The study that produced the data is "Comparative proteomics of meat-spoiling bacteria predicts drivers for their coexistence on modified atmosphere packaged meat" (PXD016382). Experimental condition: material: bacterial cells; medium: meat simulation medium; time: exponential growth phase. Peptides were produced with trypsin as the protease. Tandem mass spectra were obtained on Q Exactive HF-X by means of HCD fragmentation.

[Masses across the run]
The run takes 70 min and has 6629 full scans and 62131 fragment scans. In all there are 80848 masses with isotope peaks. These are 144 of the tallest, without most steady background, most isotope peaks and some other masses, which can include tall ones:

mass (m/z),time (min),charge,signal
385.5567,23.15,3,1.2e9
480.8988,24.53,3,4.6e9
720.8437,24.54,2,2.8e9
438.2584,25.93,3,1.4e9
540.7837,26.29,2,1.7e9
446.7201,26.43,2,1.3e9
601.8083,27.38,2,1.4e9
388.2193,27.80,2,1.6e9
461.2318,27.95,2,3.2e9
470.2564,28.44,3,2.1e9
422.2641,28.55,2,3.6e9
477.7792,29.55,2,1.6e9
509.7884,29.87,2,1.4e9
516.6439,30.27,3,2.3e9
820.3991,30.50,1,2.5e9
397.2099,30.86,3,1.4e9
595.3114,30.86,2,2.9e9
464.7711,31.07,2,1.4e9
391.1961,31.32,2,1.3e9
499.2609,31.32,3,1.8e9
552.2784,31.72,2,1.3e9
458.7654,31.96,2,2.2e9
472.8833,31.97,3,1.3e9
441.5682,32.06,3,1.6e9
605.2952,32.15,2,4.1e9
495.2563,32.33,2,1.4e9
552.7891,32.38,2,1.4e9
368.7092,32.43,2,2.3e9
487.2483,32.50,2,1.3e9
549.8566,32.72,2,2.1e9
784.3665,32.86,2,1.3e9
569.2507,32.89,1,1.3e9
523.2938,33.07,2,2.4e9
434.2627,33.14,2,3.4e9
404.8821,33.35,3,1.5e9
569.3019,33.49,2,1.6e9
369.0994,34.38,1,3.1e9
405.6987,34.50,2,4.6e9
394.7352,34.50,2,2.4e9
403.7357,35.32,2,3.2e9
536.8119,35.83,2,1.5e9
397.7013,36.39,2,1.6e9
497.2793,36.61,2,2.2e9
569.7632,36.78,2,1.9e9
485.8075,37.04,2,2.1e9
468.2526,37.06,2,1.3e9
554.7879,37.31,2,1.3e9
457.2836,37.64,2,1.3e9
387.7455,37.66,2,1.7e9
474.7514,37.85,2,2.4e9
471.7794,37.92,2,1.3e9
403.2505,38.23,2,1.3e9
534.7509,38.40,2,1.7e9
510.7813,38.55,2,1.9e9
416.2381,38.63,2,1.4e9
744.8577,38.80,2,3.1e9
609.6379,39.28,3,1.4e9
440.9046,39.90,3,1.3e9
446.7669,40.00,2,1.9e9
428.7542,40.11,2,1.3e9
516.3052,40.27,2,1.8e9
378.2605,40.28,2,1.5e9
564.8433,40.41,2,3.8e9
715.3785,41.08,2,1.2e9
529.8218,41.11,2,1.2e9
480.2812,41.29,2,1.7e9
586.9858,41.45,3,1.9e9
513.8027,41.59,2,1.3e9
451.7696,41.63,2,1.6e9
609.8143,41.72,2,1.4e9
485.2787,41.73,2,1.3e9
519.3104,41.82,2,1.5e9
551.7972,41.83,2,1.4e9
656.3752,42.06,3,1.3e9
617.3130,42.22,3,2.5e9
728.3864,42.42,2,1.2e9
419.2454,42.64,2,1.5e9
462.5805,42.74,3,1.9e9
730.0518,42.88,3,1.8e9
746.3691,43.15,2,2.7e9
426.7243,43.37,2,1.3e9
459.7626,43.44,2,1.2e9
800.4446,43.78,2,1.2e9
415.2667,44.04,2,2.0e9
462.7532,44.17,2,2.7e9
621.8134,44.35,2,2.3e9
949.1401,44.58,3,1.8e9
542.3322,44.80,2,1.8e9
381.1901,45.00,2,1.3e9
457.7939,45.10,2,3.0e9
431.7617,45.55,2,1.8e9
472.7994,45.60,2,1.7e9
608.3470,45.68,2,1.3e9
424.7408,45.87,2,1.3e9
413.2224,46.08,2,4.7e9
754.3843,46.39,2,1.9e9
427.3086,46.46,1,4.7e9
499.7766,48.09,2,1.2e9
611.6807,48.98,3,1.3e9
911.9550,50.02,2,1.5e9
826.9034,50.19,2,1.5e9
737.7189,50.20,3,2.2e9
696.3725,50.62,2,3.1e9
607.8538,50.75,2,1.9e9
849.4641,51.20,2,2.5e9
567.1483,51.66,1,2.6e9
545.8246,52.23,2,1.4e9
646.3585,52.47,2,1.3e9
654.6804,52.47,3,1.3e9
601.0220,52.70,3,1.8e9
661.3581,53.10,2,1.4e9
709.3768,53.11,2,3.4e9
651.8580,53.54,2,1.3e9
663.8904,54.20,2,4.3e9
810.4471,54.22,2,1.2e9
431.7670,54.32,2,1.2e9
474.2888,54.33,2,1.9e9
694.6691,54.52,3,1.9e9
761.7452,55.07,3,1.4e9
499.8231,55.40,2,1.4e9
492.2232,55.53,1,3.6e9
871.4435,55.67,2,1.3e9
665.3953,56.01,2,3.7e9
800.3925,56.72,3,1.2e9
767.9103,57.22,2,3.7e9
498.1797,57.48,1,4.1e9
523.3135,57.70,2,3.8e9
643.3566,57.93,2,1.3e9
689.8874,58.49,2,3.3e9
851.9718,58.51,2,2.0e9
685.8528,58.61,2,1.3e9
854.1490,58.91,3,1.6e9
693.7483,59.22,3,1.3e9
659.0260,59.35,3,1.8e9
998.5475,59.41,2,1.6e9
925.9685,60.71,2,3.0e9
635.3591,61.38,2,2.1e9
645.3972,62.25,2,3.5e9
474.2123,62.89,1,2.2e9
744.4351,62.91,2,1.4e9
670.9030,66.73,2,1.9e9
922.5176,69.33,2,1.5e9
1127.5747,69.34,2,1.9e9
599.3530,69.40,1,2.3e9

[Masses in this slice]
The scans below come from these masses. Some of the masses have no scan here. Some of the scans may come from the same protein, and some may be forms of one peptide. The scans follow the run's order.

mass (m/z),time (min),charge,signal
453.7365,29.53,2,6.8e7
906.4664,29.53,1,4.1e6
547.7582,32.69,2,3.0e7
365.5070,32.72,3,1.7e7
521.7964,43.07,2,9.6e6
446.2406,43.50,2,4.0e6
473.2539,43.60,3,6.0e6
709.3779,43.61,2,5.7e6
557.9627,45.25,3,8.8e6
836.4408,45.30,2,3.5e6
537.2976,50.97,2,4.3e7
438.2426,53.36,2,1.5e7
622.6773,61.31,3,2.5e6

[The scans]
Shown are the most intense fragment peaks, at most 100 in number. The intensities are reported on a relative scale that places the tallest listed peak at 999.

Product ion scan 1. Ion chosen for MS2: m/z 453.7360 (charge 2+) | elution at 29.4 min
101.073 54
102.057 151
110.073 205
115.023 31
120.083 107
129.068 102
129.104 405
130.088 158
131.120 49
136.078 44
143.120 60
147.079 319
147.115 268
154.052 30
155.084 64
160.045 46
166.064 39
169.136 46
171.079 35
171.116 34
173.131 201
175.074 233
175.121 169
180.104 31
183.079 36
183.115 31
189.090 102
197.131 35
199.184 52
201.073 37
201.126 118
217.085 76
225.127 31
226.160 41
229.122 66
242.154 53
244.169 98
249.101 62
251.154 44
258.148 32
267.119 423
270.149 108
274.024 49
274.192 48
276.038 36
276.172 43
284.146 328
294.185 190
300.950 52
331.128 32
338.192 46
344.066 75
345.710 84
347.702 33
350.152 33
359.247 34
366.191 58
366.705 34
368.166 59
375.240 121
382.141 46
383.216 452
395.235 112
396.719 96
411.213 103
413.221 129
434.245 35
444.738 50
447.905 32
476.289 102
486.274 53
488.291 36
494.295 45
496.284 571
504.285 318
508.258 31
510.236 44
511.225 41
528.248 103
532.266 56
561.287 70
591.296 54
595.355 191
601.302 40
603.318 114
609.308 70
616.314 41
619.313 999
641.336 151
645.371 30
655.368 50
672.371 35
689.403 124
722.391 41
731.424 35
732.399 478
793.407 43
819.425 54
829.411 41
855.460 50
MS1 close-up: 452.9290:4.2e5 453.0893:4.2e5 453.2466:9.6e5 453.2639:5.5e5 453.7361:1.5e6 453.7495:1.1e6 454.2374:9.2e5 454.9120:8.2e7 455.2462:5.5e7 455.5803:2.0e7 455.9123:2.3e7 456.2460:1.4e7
Candidate peptides:
* SSIDETVR - 99%
From: UPF0297 protein RAK27_16530 (RAK27_16530, A0AAW9K6B0)
Assigned peaks: [(102.06, "immonium E"), (147.08, "a2"), (175.07, "b2"), (175.12, "y1"), (270.15, "b3-H2O"), (274.19, "y2"), (366.71, "y6++"), (375.24, "y3"), (486.27, "y4-H2O"), (504.29, "y4"), (601.30, "y5-H2O"), (619.31, "y5"), (732.40, "y6"), (819.43, "y7")]

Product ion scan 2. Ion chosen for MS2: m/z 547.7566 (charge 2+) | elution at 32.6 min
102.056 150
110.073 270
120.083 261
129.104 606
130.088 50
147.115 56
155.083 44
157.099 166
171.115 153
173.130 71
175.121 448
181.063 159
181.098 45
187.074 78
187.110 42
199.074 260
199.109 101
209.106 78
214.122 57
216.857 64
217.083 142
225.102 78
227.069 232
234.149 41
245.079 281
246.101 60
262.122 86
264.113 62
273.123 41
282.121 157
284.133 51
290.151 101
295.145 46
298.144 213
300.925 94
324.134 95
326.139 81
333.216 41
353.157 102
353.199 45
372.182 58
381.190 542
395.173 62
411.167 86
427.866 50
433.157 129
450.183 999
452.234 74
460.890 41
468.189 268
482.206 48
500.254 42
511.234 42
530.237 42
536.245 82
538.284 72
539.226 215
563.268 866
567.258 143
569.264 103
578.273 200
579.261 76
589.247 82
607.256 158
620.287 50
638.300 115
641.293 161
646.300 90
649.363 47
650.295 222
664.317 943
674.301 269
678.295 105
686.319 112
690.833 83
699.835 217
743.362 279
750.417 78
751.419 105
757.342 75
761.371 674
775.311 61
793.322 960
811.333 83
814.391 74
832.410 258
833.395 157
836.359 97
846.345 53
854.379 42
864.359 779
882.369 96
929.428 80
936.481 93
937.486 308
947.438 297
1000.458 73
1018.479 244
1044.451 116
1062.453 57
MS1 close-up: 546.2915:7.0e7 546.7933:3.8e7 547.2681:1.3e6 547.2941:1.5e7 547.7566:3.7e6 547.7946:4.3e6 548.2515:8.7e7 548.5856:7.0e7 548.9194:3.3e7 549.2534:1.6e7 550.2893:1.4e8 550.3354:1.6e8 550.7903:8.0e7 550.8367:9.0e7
Candidate peptides:
* FNFGESHEK - 90%
From: UPF0297 protein RAK27_16530 (RAK27_16530, A0AAW9K6B0)
Assigned peaks: [(102.06, "immonium E"), (110.07, "immonium H"), (120.08, "immonium F"), (129.10, "y1-H2O"), (130.09, "y1-NH3"), (147.12, "y1"), (262.12, "b2"), (500.25, "y4"), (686.32, "y6"), (833.40, "y7"), (929.43, "y8-H2O"), (947.44, "y8")]
Likely interfering peptide: EDVGSHADAPTLC(+57.02)DR (3+), giving y1 175.12, b2 245.08, y2 290.15, y3 450.18, y4 563.27, y5 664.32, y6 761.37, b8 811.33, y7 832.41, b9 882.37, y9 1018.48

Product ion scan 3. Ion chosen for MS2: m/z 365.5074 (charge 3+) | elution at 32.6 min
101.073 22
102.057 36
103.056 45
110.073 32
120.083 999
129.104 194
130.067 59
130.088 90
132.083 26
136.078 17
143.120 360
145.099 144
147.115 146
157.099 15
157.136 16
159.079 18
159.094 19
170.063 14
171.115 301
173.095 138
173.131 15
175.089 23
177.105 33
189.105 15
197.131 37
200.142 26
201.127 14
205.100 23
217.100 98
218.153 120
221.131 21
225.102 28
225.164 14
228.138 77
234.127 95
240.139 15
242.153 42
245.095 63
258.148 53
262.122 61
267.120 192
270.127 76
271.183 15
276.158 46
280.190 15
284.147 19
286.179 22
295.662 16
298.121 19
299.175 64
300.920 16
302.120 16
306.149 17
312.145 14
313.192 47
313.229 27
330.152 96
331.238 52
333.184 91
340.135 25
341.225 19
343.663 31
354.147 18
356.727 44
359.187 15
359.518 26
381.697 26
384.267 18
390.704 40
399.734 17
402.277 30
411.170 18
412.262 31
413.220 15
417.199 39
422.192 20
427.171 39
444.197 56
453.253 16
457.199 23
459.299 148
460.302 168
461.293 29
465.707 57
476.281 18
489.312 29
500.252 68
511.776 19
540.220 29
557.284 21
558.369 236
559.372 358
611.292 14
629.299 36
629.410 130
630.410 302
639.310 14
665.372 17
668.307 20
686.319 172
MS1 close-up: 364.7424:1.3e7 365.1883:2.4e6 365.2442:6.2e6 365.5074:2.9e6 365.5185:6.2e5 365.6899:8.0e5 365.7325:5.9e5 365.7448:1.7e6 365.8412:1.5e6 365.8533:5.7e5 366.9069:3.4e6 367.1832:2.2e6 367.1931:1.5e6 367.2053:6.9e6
The same neutral mass as scan 2, in a different charge state and at about the same time. Shared peaks include that scan's b2, y1, y4 and y6.
Candidate peptides:
* FNFGESHEK - 99%
From: UPF0297 protein RAK27_16530 (RAK27_16530, A0AAW9K6B0)
Assigned peaks: [(102.06, "immonium E"), (110.07, "immonium H"), (120.08, "immonium F"), (129.10, "y1-H2O"), (130.09, "y1-NH3"), (147.12, "y1"), (234.13, "a2"), (245.10, "b2-NH3"), (258.15, "y2-H2O"), (262.12, "b2"), (276.16, "y2"), (306.15, "y5-H2O++"), (343.66, "y6++"), (354.15, "ESH internal"), (411.17, "GESH internal"), (413.22, "y3"), (417.20, "y7++"), (465.71, "y8-NH3++"), (500.25, "y4"), (611.29, "y5-H2O"), (629.30, "y5"), (668.31, "y6-H2O"), (686.32, "y6")]
Likely interfering peptide: VAVGAIAK (2+), giving b2 171.12, y2 218.15, y3 331.24, y4 402.28, y5 459.30, y6 558.37, y7 629.41

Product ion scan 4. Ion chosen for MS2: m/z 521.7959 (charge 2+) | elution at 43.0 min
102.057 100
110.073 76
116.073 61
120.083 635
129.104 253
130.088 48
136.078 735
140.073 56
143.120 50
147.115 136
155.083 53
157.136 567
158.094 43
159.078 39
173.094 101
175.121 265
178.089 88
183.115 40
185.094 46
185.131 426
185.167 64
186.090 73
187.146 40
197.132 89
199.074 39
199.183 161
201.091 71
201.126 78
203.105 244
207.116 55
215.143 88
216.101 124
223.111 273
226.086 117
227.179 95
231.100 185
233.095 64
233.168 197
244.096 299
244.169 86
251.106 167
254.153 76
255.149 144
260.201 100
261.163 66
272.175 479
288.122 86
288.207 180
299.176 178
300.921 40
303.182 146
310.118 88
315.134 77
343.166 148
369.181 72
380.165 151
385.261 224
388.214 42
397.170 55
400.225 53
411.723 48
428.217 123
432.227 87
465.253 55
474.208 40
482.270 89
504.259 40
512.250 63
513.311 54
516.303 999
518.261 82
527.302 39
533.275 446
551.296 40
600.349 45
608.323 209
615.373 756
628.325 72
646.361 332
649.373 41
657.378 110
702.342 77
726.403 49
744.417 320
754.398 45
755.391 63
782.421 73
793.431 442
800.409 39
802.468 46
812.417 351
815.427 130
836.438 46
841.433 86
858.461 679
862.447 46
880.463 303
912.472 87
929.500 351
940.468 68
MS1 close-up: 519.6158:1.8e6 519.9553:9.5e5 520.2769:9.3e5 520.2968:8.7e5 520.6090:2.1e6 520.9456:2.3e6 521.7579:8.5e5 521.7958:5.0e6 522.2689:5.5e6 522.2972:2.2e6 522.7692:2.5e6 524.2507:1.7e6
Candidate peptides:
* LANEVMIPR - 99%
From: Hemolysin family protein (RAK27_03580, A0AAW9JMC5)
Assigned peaks: [(102.06, "immonium E"), (157.14, "a2"), (158.09, "y1-NH3"), (175.12, "y1"), (185.13, "b2"), (255.15, "y2-NH3"), (272.18, "y2"), (299.18, "b3"), (315.13, "ANE internal"), (343.17, "NEV internal"), (385.26, "y3"), (400.23, "a4"), (428.22, "b4"), (465.25, "y8++"), (474.21, "NEVM internal"), (516.30, "y4"), (615.37, "y5"), (726.40, "y6-H2O"), (744.42, "y6"), (754.40, "b7-NH3"), (841.43, "y7-NH3"), (858.46, "y7"), (912.47, "y8-NH3"), (929.50, "y8")]
Likely interfering peptide: YSFLTEQR (2+), giving b2 251.11, y2 303.18, y3 432.23, y4 533.28, y5 646.36, y6 793.43, y7 880.46

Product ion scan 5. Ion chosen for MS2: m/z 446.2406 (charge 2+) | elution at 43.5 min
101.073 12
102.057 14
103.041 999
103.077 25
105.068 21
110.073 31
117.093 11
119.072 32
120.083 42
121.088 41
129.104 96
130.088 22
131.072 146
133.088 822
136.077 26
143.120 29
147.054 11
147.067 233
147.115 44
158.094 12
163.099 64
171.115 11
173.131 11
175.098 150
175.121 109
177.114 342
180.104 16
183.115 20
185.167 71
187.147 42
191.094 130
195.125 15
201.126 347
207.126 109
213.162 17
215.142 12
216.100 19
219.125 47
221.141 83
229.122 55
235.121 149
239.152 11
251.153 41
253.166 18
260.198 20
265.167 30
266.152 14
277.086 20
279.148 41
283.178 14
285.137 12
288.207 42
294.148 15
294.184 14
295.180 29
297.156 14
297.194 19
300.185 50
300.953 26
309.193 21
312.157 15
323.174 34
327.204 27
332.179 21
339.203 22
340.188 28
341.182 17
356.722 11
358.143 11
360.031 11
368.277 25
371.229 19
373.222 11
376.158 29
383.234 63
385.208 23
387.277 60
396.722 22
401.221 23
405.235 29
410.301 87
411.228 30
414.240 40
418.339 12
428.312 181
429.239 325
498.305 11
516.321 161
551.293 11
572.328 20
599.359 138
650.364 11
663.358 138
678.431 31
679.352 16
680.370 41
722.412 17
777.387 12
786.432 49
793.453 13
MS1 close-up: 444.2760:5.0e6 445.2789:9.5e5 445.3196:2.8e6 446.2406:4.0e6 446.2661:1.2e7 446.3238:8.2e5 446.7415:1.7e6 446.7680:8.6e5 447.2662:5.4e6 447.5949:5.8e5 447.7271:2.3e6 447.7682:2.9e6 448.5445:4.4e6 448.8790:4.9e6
Candidate peptides:
* DLM(+15.99)EVLR - 99%
From: SDR family oxidoreductase (RAK27_00575, A0AAW9JKS0)
Assigned peaks: [(102.06, "immonium E"), (158.09, "y1-NH3"), (175.12, "y1"), (201.13, "a2"), (229.12, "b2"), (288.21, "y2"), (300.19, "y5-CH4SO++"), (312.16, "b3-CH4SO"), (323.17, "y5-H2O++"), (332.18, "y5++"), (376.16, "b3"), (387.28, "y3"), (414.24, "prec-CH4SO++"), (498.31, "y4-H2O"), (516.32, "y4"), (599.36, "y5-CH4SO"), (663.36, "y5")]

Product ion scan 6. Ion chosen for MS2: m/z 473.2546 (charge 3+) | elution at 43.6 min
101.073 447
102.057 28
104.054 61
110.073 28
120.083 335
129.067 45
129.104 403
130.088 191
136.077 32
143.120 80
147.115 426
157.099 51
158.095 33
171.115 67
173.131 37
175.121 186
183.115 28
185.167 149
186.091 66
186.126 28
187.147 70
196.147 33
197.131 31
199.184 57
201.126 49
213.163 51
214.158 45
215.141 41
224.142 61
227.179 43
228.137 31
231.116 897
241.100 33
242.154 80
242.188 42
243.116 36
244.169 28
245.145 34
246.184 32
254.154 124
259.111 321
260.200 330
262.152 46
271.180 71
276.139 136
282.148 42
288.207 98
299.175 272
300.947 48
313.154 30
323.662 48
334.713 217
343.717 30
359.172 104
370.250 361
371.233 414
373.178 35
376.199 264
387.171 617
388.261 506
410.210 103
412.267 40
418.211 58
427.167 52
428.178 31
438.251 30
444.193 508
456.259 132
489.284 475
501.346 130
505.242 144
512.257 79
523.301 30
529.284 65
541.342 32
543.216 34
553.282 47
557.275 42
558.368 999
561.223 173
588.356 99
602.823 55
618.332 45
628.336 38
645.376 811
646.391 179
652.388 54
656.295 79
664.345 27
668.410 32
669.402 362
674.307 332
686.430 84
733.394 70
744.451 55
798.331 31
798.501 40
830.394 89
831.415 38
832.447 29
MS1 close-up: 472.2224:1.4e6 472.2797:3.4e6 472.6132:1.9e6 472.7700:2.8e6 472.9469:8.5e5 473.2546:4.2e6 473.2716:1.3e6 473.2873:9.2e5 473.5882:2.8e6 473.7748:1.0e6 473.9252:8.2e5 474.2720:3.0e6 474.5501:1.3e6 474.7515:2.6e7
Candidate peptides:
* DSKDDIVGVINSR - 99%
From: Hemolysin family protein (RAK27_03580, A0AAW9JMC5)
Assigned peaks: [(158.10, "y1-NH3"), (175.12, "y1"), (245.15, "y4++"), (262.15, "y2"), (313.15, "b3-H2O"), (359.17, "y3-NH3"), (376.20, "y3"), (428.18, "b4-H2O"), (489.28, "y4"), (543.22, "b5-H2O"), (561.22, "b5"), (588.36, "y5"), (645.38, "y6"), (656.30, "b6-H2O"), (674.31, "b6"), (744.45, "y7"), (830.39, "b8")]

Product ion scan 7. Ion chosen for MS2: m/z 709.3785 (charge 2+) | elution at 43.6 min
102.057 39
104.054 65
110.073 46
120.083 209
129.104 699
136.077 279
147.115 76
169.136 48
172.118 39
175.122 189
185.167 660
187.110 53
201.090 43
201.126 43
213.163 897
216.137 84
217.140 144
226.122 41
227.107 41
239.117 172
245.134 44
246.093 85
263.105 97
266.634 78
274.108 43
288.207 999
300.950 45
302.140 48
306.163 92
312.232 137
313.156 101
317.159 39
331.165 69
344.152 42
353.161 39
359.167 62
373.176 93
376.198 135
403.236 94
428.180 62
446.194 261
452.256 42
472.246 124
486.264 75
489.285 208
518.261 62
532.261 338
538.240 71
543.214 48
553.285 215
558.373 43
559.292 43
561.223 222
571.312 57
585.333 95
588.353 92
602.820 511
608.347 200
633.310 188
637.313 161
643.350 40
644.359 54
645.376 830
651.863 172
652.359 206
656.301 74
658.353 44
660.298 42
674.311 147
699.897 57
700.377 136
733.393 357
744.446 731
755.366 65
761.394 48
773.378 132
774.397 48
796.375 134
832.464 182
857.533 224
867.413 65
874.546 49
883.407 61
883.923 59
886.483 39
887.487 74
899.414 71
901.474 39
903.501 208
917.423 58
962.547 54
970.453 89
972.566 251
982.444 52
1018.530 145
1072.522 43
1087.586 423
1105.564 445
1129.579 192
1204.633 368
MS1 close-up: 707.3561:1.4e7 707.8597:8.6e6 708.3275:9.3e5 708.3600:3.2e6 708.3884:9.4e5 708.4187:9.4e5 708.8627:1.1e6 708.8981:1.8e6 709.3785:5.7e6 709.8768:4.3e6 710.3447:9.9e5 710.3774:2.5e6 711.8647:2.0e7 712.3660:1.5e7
The same neutral mass as scan 6, in a different charge state and at about the same time. The peaks in common include that scan's b5, b6, y1, y3, y4, y5, y6 and y7.
Candidate peptides:
* DSKDDIVGVINSR - 99%
From: Hemolysin family protein (RAK27_03580, A0AAW9JMC5)
Assigned peaks: [(175.12, "y1"), (313.16, "b3-H2O"), (331.17, "b3"), (344.15, "DDI internal"), (376.20, "y3"), (428.18, "b4-H2O"), (446.19, "b4"), (472.25, "KDDI internal"), (489.29, "y4"), (543.21, "b5-H2O"), (561.22, "b5"), (588.35, "y5"), (608.35, "y11++"), (643.35, "y12-NH3++"), (645.38, "y6"), (651.86, "y12++"), (652.36, "y12++ 13C"), (656.30, "b6-H2O"), (674.31, "b6"), (700.38, "prec-H2O++"), (744.45, "y7"), (755.37, "b7-H2O"), (773.38, "b7"), (857.53, "y8"), (972.57, "y9"), (1087.59, "y10")]

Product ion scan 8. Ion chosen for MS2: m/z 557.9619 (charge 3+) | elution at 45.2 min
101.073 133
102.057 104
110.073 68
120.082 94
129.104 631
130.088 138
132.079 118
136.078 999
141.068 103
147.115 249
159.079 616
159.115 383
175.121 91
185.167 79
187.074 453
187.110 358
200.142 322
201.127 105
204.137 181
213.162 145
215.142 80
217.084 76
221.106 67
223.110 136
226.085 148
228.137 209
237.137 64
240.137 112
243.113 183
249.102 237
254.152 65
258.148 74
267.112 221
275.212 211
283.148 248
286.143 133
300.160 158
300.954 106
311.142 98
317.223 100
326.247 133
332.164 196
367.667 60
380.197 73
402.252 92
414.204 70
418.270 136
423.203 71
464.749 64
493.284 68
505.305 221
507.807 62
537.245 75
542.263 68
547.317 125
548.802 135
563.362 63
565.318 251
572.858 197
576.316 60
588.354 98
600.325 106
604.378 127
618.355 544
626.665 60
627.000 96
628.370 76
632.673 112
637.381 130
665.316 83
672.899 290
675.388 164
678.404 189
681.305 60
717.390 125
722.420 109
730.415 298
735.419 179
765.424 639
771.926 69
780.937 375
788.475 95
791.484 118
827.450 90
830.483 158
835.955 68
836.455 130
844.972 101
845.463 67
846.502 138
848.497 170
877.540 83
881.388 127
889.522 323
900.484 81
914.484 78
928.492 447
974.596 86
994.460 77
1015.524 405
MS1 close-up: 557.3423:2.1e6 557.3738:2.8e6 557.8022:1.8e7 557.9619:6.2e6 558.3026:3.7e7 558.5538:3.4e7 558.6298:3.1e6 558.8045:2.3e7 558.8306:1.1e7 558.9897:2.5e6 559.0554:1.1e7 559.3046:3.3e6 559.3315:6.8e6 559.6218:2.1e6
Candidate peptides:
* HGDINQSELLYLNR - 90%
From: Hemolysin family protein (RAK27_03580, A0AAW9JMC5)
Assigned peaks: [(101.07, "immonium Q"), (102.06, "immonium E"), (110.07, "immonium H"), (136.08, "immonium Y"), (175.12, "y1"), (367.67, "b7-H2O++"), (402.25, "y3"), (423.20, "b4"), (537.25, "b5"), (565.32, "y4"), (665.32, "b6"), (678.40, "y5"), (791.48, "y6"), (881.39, "b8"), (994.46, "b9")]
Likely interfering peptide: VSYFAETIGK (2+), giving y1 147.12, b2 187.11, y2 204.14, y3 317.22, y4 418.27, y5 547.32, y6 618.36, y7 765.42, y8 928.49, y9 1015.52

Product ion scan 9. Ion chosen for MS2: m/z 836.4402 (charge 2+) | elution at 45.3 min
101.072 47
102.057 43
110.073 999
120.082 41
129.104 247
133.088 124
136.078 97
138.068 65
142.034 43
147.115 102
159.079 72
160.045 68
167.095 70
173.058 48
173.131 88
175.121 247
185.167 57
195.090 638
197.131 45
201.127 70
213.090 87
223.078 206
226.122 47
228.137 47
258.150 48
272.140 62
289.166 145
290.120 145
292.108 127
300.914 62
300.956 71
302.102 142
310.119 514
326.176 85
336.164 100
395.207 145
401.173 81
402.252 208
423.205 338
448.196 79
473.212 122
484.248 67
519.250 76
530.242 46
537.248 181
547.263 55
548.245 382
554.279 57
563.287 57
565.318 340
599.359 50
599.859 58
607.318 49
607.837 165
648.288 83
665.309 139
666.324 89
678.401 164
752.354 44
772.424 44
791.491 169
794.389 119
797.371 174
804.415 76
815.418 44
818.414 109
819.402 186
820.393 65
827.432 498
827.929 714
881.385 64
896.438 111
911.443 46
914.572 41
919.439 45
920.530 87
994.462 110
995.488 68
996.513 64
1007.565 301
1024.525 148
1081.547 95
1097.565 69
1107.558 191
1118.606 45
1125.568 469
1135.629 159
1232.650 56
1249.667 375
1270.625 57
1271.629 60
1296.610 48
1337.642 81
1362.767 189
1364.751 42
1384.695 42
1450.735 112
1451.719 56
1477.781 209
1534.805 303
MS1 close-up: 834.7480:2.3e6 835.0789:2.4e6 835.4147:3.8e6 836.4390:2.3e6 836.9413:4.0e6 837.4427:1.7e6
The same neutral mass as scan 8, in a different charge state and at about the same time. Shared peaks include scan 8's b6, b8, b9, y1, y3, y4, y5 and y6.
Candidate peptides:
* HGDINQSELLYLNR - 99%
From: Hemolysin family protein (RAK27_03580, A0AAW9JMC5)
Assigned peaks: [(101.07, "immonium Q"), (102.06, "immonium E"), (110.07, "immonium H"), (136.08, "immonium Y"), (167.10, "a2"), (173.06, "GD internal"), (175.12, "y1"), (195.09, "b2"), (228.14, "IN internal"), (272.14, "y2-NH3"), (289.17, "y2"), (292.11, "b3-H2O"), (310.12, "b3"), (395.21, "a4"), (402.25, "y3"), (423.21, "b4"), (537.25, "b5"), (554.28, "b10++"), (565.32, "y4"), (648.29, "b6-NH3"), (665.31, "b6"), (678.40, "y5"), (791.49, "y6"), (827.43, "prec-H2O++"), (827.93, "prec-NH3++"), (881.39, "b8"), (920.53, "y7"), (994.46, "b9"), (1007.57, "y8"), (1107.56, "b10"), (1118.61, "y9-NH3"), (1135.63, "y9"), (1232.65, "y10-NH3"), (1249.67, "y10"), (1270.63, "b11"), (1271.63, "b11 13C"), (1362.77, "y11"), (1477.78, "y12"), (1534.81, "y13")]

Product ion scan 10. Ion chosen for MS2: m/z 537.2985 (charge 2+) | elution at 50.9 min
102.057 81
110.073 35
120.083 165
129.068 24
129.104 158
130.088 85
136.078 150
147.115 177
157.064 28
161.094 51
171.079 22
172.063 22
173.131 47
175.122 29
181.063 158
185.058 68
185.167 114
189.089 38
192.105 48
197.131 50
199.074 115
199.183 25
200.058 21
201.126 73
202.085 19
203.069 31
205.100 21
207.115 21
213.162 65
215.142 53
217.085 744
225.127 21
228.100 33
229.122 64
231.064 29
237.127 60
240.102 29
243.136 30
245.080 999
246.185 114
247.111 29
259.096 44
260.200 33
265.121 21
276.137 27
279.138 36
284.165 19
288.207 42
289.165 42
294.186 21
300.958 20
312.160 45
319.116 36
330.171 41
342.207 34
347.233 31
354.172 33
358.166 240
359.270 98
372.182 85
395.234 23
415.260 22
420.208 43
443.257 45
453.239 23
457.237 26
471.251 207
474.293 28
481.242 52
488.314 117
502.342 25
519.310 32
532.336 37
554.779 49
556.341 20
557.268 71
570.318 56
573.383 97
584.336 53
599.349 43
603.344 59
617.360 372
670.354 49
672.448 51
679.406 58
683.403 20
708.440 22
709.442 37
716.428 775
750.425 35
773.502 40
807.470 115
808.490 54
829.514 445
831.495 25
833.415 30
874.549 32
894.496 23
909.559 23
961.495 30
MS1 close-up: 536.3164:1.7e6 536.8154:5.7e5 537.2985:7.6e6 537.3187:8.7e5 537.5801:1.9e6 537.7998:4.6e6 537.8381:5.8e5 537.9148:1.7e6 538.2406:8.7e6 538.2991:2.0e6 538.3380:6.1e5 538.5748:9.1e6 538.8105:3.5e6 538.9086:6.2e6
Candidate peptides:
* DEIVEELVK - 99%
From: UPF0297 protein RAK27_16530 (RAK27_16530, A0AAW9K6B0)
Assigned peaks: [(102.06, "immonium E"), (129.10, "y1-H2O"), (130.09, "y1-NH3"), (147.12, "y1"), (185.17, "IV-CO internal"), (201.13, "VE-CO internal"), (213.16, "IV internal"), (215.14, "EI-CO internal"), (217.09, "a2"), (225.13, "EI-H2O internal"), (229.12, "VE internal"), (243.14, "EI internal"), (245.08, "b2"), (246.19, "y2"), (259.10, "EE internal"), (330.17, "a3"), (342.21, "EIV internal"), (354.17, "EEL-H2O internal"), (358.17, "b3"), (359.27, "y3"), (372.18, "EEL internal"), (415.26, "y7++"), (457.24, "b4"), (471.25, "EIVE internal"), (488.31, "y4"), (599.35, "y5-H2O"), (617.36, "y5"), (716.43, "y6"), (829.51, "y7")]
Likely interfering peptide: DDNSAFGAYLHMGGR (3+), giving y1 175.12, b2 231.06, y3 289.17, y4 420.21, y5 557.27, y6 670.35, y7 833.42

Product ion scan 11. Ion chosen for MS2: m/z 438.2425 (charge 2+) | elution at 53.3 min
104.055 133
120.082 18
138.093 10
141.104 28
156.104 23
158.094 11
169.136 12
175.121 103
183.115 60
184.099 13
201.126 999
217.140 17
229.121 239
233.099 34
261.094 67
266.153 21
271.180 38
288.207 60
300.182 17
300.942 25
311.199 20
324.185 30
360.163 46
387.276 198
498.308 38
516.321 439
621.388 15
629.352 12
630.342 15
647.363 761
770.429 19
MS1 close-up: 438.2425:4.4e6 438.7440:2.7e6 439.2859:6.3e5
Compared with scan 5, this peptide measures about 16.00 Da lighter. Recurring here: scan 5's b2, y1, y2, y3 and y4. Shifted by that mass, divided by the ion's charge: scan 5's b3 to 360.16, y5 to 647.36, y5++ to 324.19.
Candidate peptides:
* DLMEVLR - 99%
From: SDR family oxidoreductase (RAK27_00575, A0AAW9JKS0)
Assigned peaks: [(104.06, "immonium M"), (158.09, "y1-NH3"), (175.12, "y1"), (201.13, "a2"), (229.12, "b2"), (233.10, "ME-CO internal"), (261.09, "ME internal"), (271.18, "y2-NH3"), (288.21, "y2"), (324.19, "y5++"), (360.16, "b3"), (387.28, "y3"), (498.31, "y4-H2O"), (516.32, "y4"), (629.35, "y5-H2O"), (630.34, "y5-NH3"), (647.36, "y5")]

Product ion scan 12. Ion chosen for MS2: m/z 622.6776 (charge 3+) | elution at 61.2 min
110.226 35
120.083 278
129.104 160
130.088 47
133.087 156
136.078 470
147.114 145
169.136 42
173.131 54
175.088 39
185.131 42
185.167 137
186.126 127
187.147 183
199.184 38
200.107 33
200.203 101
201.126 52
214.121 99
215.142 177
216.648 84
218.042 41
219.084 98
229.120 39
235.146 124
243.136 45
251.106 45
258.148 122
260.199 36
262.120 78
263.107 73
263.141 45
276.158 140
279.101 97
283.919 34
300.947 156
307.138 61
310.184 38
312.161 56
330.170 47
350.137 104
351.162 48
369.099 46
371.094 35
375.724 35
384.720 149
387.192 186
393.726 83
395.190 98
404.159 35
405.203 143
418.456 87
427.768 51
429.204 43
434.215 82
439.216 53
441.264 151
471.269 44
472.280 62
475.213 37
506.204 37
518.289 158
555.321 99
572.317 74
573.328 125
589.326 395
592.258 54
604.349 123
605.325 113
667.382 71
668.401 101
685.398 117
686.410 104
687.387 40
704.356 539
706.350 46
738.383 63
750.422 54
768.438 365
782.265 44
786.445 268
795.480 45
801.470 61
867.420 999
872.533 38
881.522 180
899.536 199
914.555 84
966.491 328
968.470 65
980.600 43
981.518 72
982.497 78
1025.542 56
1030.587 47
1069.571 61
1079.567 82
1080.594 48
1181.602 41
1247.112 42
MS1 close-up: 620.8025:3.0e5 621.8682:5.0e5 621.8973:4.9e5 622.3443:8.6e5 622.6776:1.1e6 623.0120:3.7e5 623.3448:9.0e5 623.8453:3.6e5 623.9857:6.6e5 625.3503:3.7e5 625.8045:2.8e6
Candidate peptides:
* NVKETLTLVYDALEEK via the M+1 peak - 99%
From: UPF0297 protein RAK27_16530 (RAK27_16530, A0AAW9K6B0)
Assigned peaks: [(129.10, "y1-H2O"), (130.09, "y1-NH3"), (136.08, "immonium Y"), (147.11, "y1"), (185.13, "AL internal"), (186.13, "a2"), (187.15, "TL-CO internal"), (214.12, "b2"), (215.14, "TL internal"), (235.15, "VY-CO internal"), (243.14, "LE internal"), (251.11, "YD-CO internal"), (258.15, "y2-H2O"), (263.14, "VY internal"), (276.16, "y2"), (279.10, "YD internal"), (350.14, "YDA internal"), (384.72, "b7-H2O++"), (387.19, "y3-H2O"), (393.73, "b7++"), (405.20, "y3"), (429.20, "DALE internal"), (434.22, "y7++"), (441.26, "b8-H2O++"), (472.28, "KETL internal"), (518.29, "y4"), (572.32, "b5"), (589.33, "y5"), (667.38, "b6-H2O"), (685.40, "b6"), (704.36, "y6"), (768.44, "b7-H2O"), (786.45, "b7"), (867.42, "y7"), (881.52, "b8-H2O"), (899.54, "b8"), (966.49, "y8"), (1079.57, "y9")]

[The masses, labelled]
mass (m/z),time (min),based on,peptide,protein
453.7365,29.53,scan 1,SSIDETVR,UPF0297 protein RAK27_16530 (A0AAW9K6B0)
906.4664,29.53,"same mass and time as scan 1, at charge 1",SSIDETVR,UPF0297 protein RAK27_16530 (A0AAW9K6B0)
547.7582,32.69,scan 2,FNFGESHEK,UPF0297 protein RAK27_16530 (A0AAW9K6B0)
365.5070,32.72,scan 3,FNFGESHEK,UPF0297 protein RAK27_16530 (A0AAW9K6B0)
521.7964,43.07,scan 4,LANEVMIPR,Hemolysin family protein (A0AAW9JMC5)
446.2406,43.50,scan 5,DLM(+15.99)EVLR,SDR family oxidoreductase (A0AAW9JKS0)
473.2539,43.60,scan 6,DSKDDIVGVINSR,Hemolysin family protein (A0AAW9JMC5)
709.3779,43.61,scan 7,DSKDDIVGVINSR,Hemolysin family protein (A0AAW9JMC5)
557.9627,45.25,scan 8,HGDINQSELLYLNR,Hemolysin family protein (A0AAW9JMC5)
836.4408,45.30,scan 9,HGDINQSELLYLNR,Hemolysin family protein (A0AAW9JMC5)
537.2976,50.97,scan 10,DEIVEELVK,UPF0297 protein RAK27_16530 (A0AAW9K6B0)
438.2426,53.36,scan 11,DLMEVLR,SDR family oxidoreductase (A0AAW9JKS0)
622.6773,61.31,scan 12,NVKETLTLVYDALEEK via the M+1 peak,UPF0297 protein RAK27_16530 (A0AAW9K6B0)

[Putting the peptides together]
- Scans 1, 2, 3, 10 and 12: 4 peptides of UPF0297 protein RAK27_16530 (RAK27_16530, A0AAW9K6B0). These scans cover residues 2-34 and 70-78 of its 89 residues.
- Scans 4, 6, 7, 8 and 9: 3 peptides of Hemolysin family protein (RAK27_03580, A0AAW9JMC5). These scans cover residues 195-208, 216-224 and 256-268 of its 434 residues.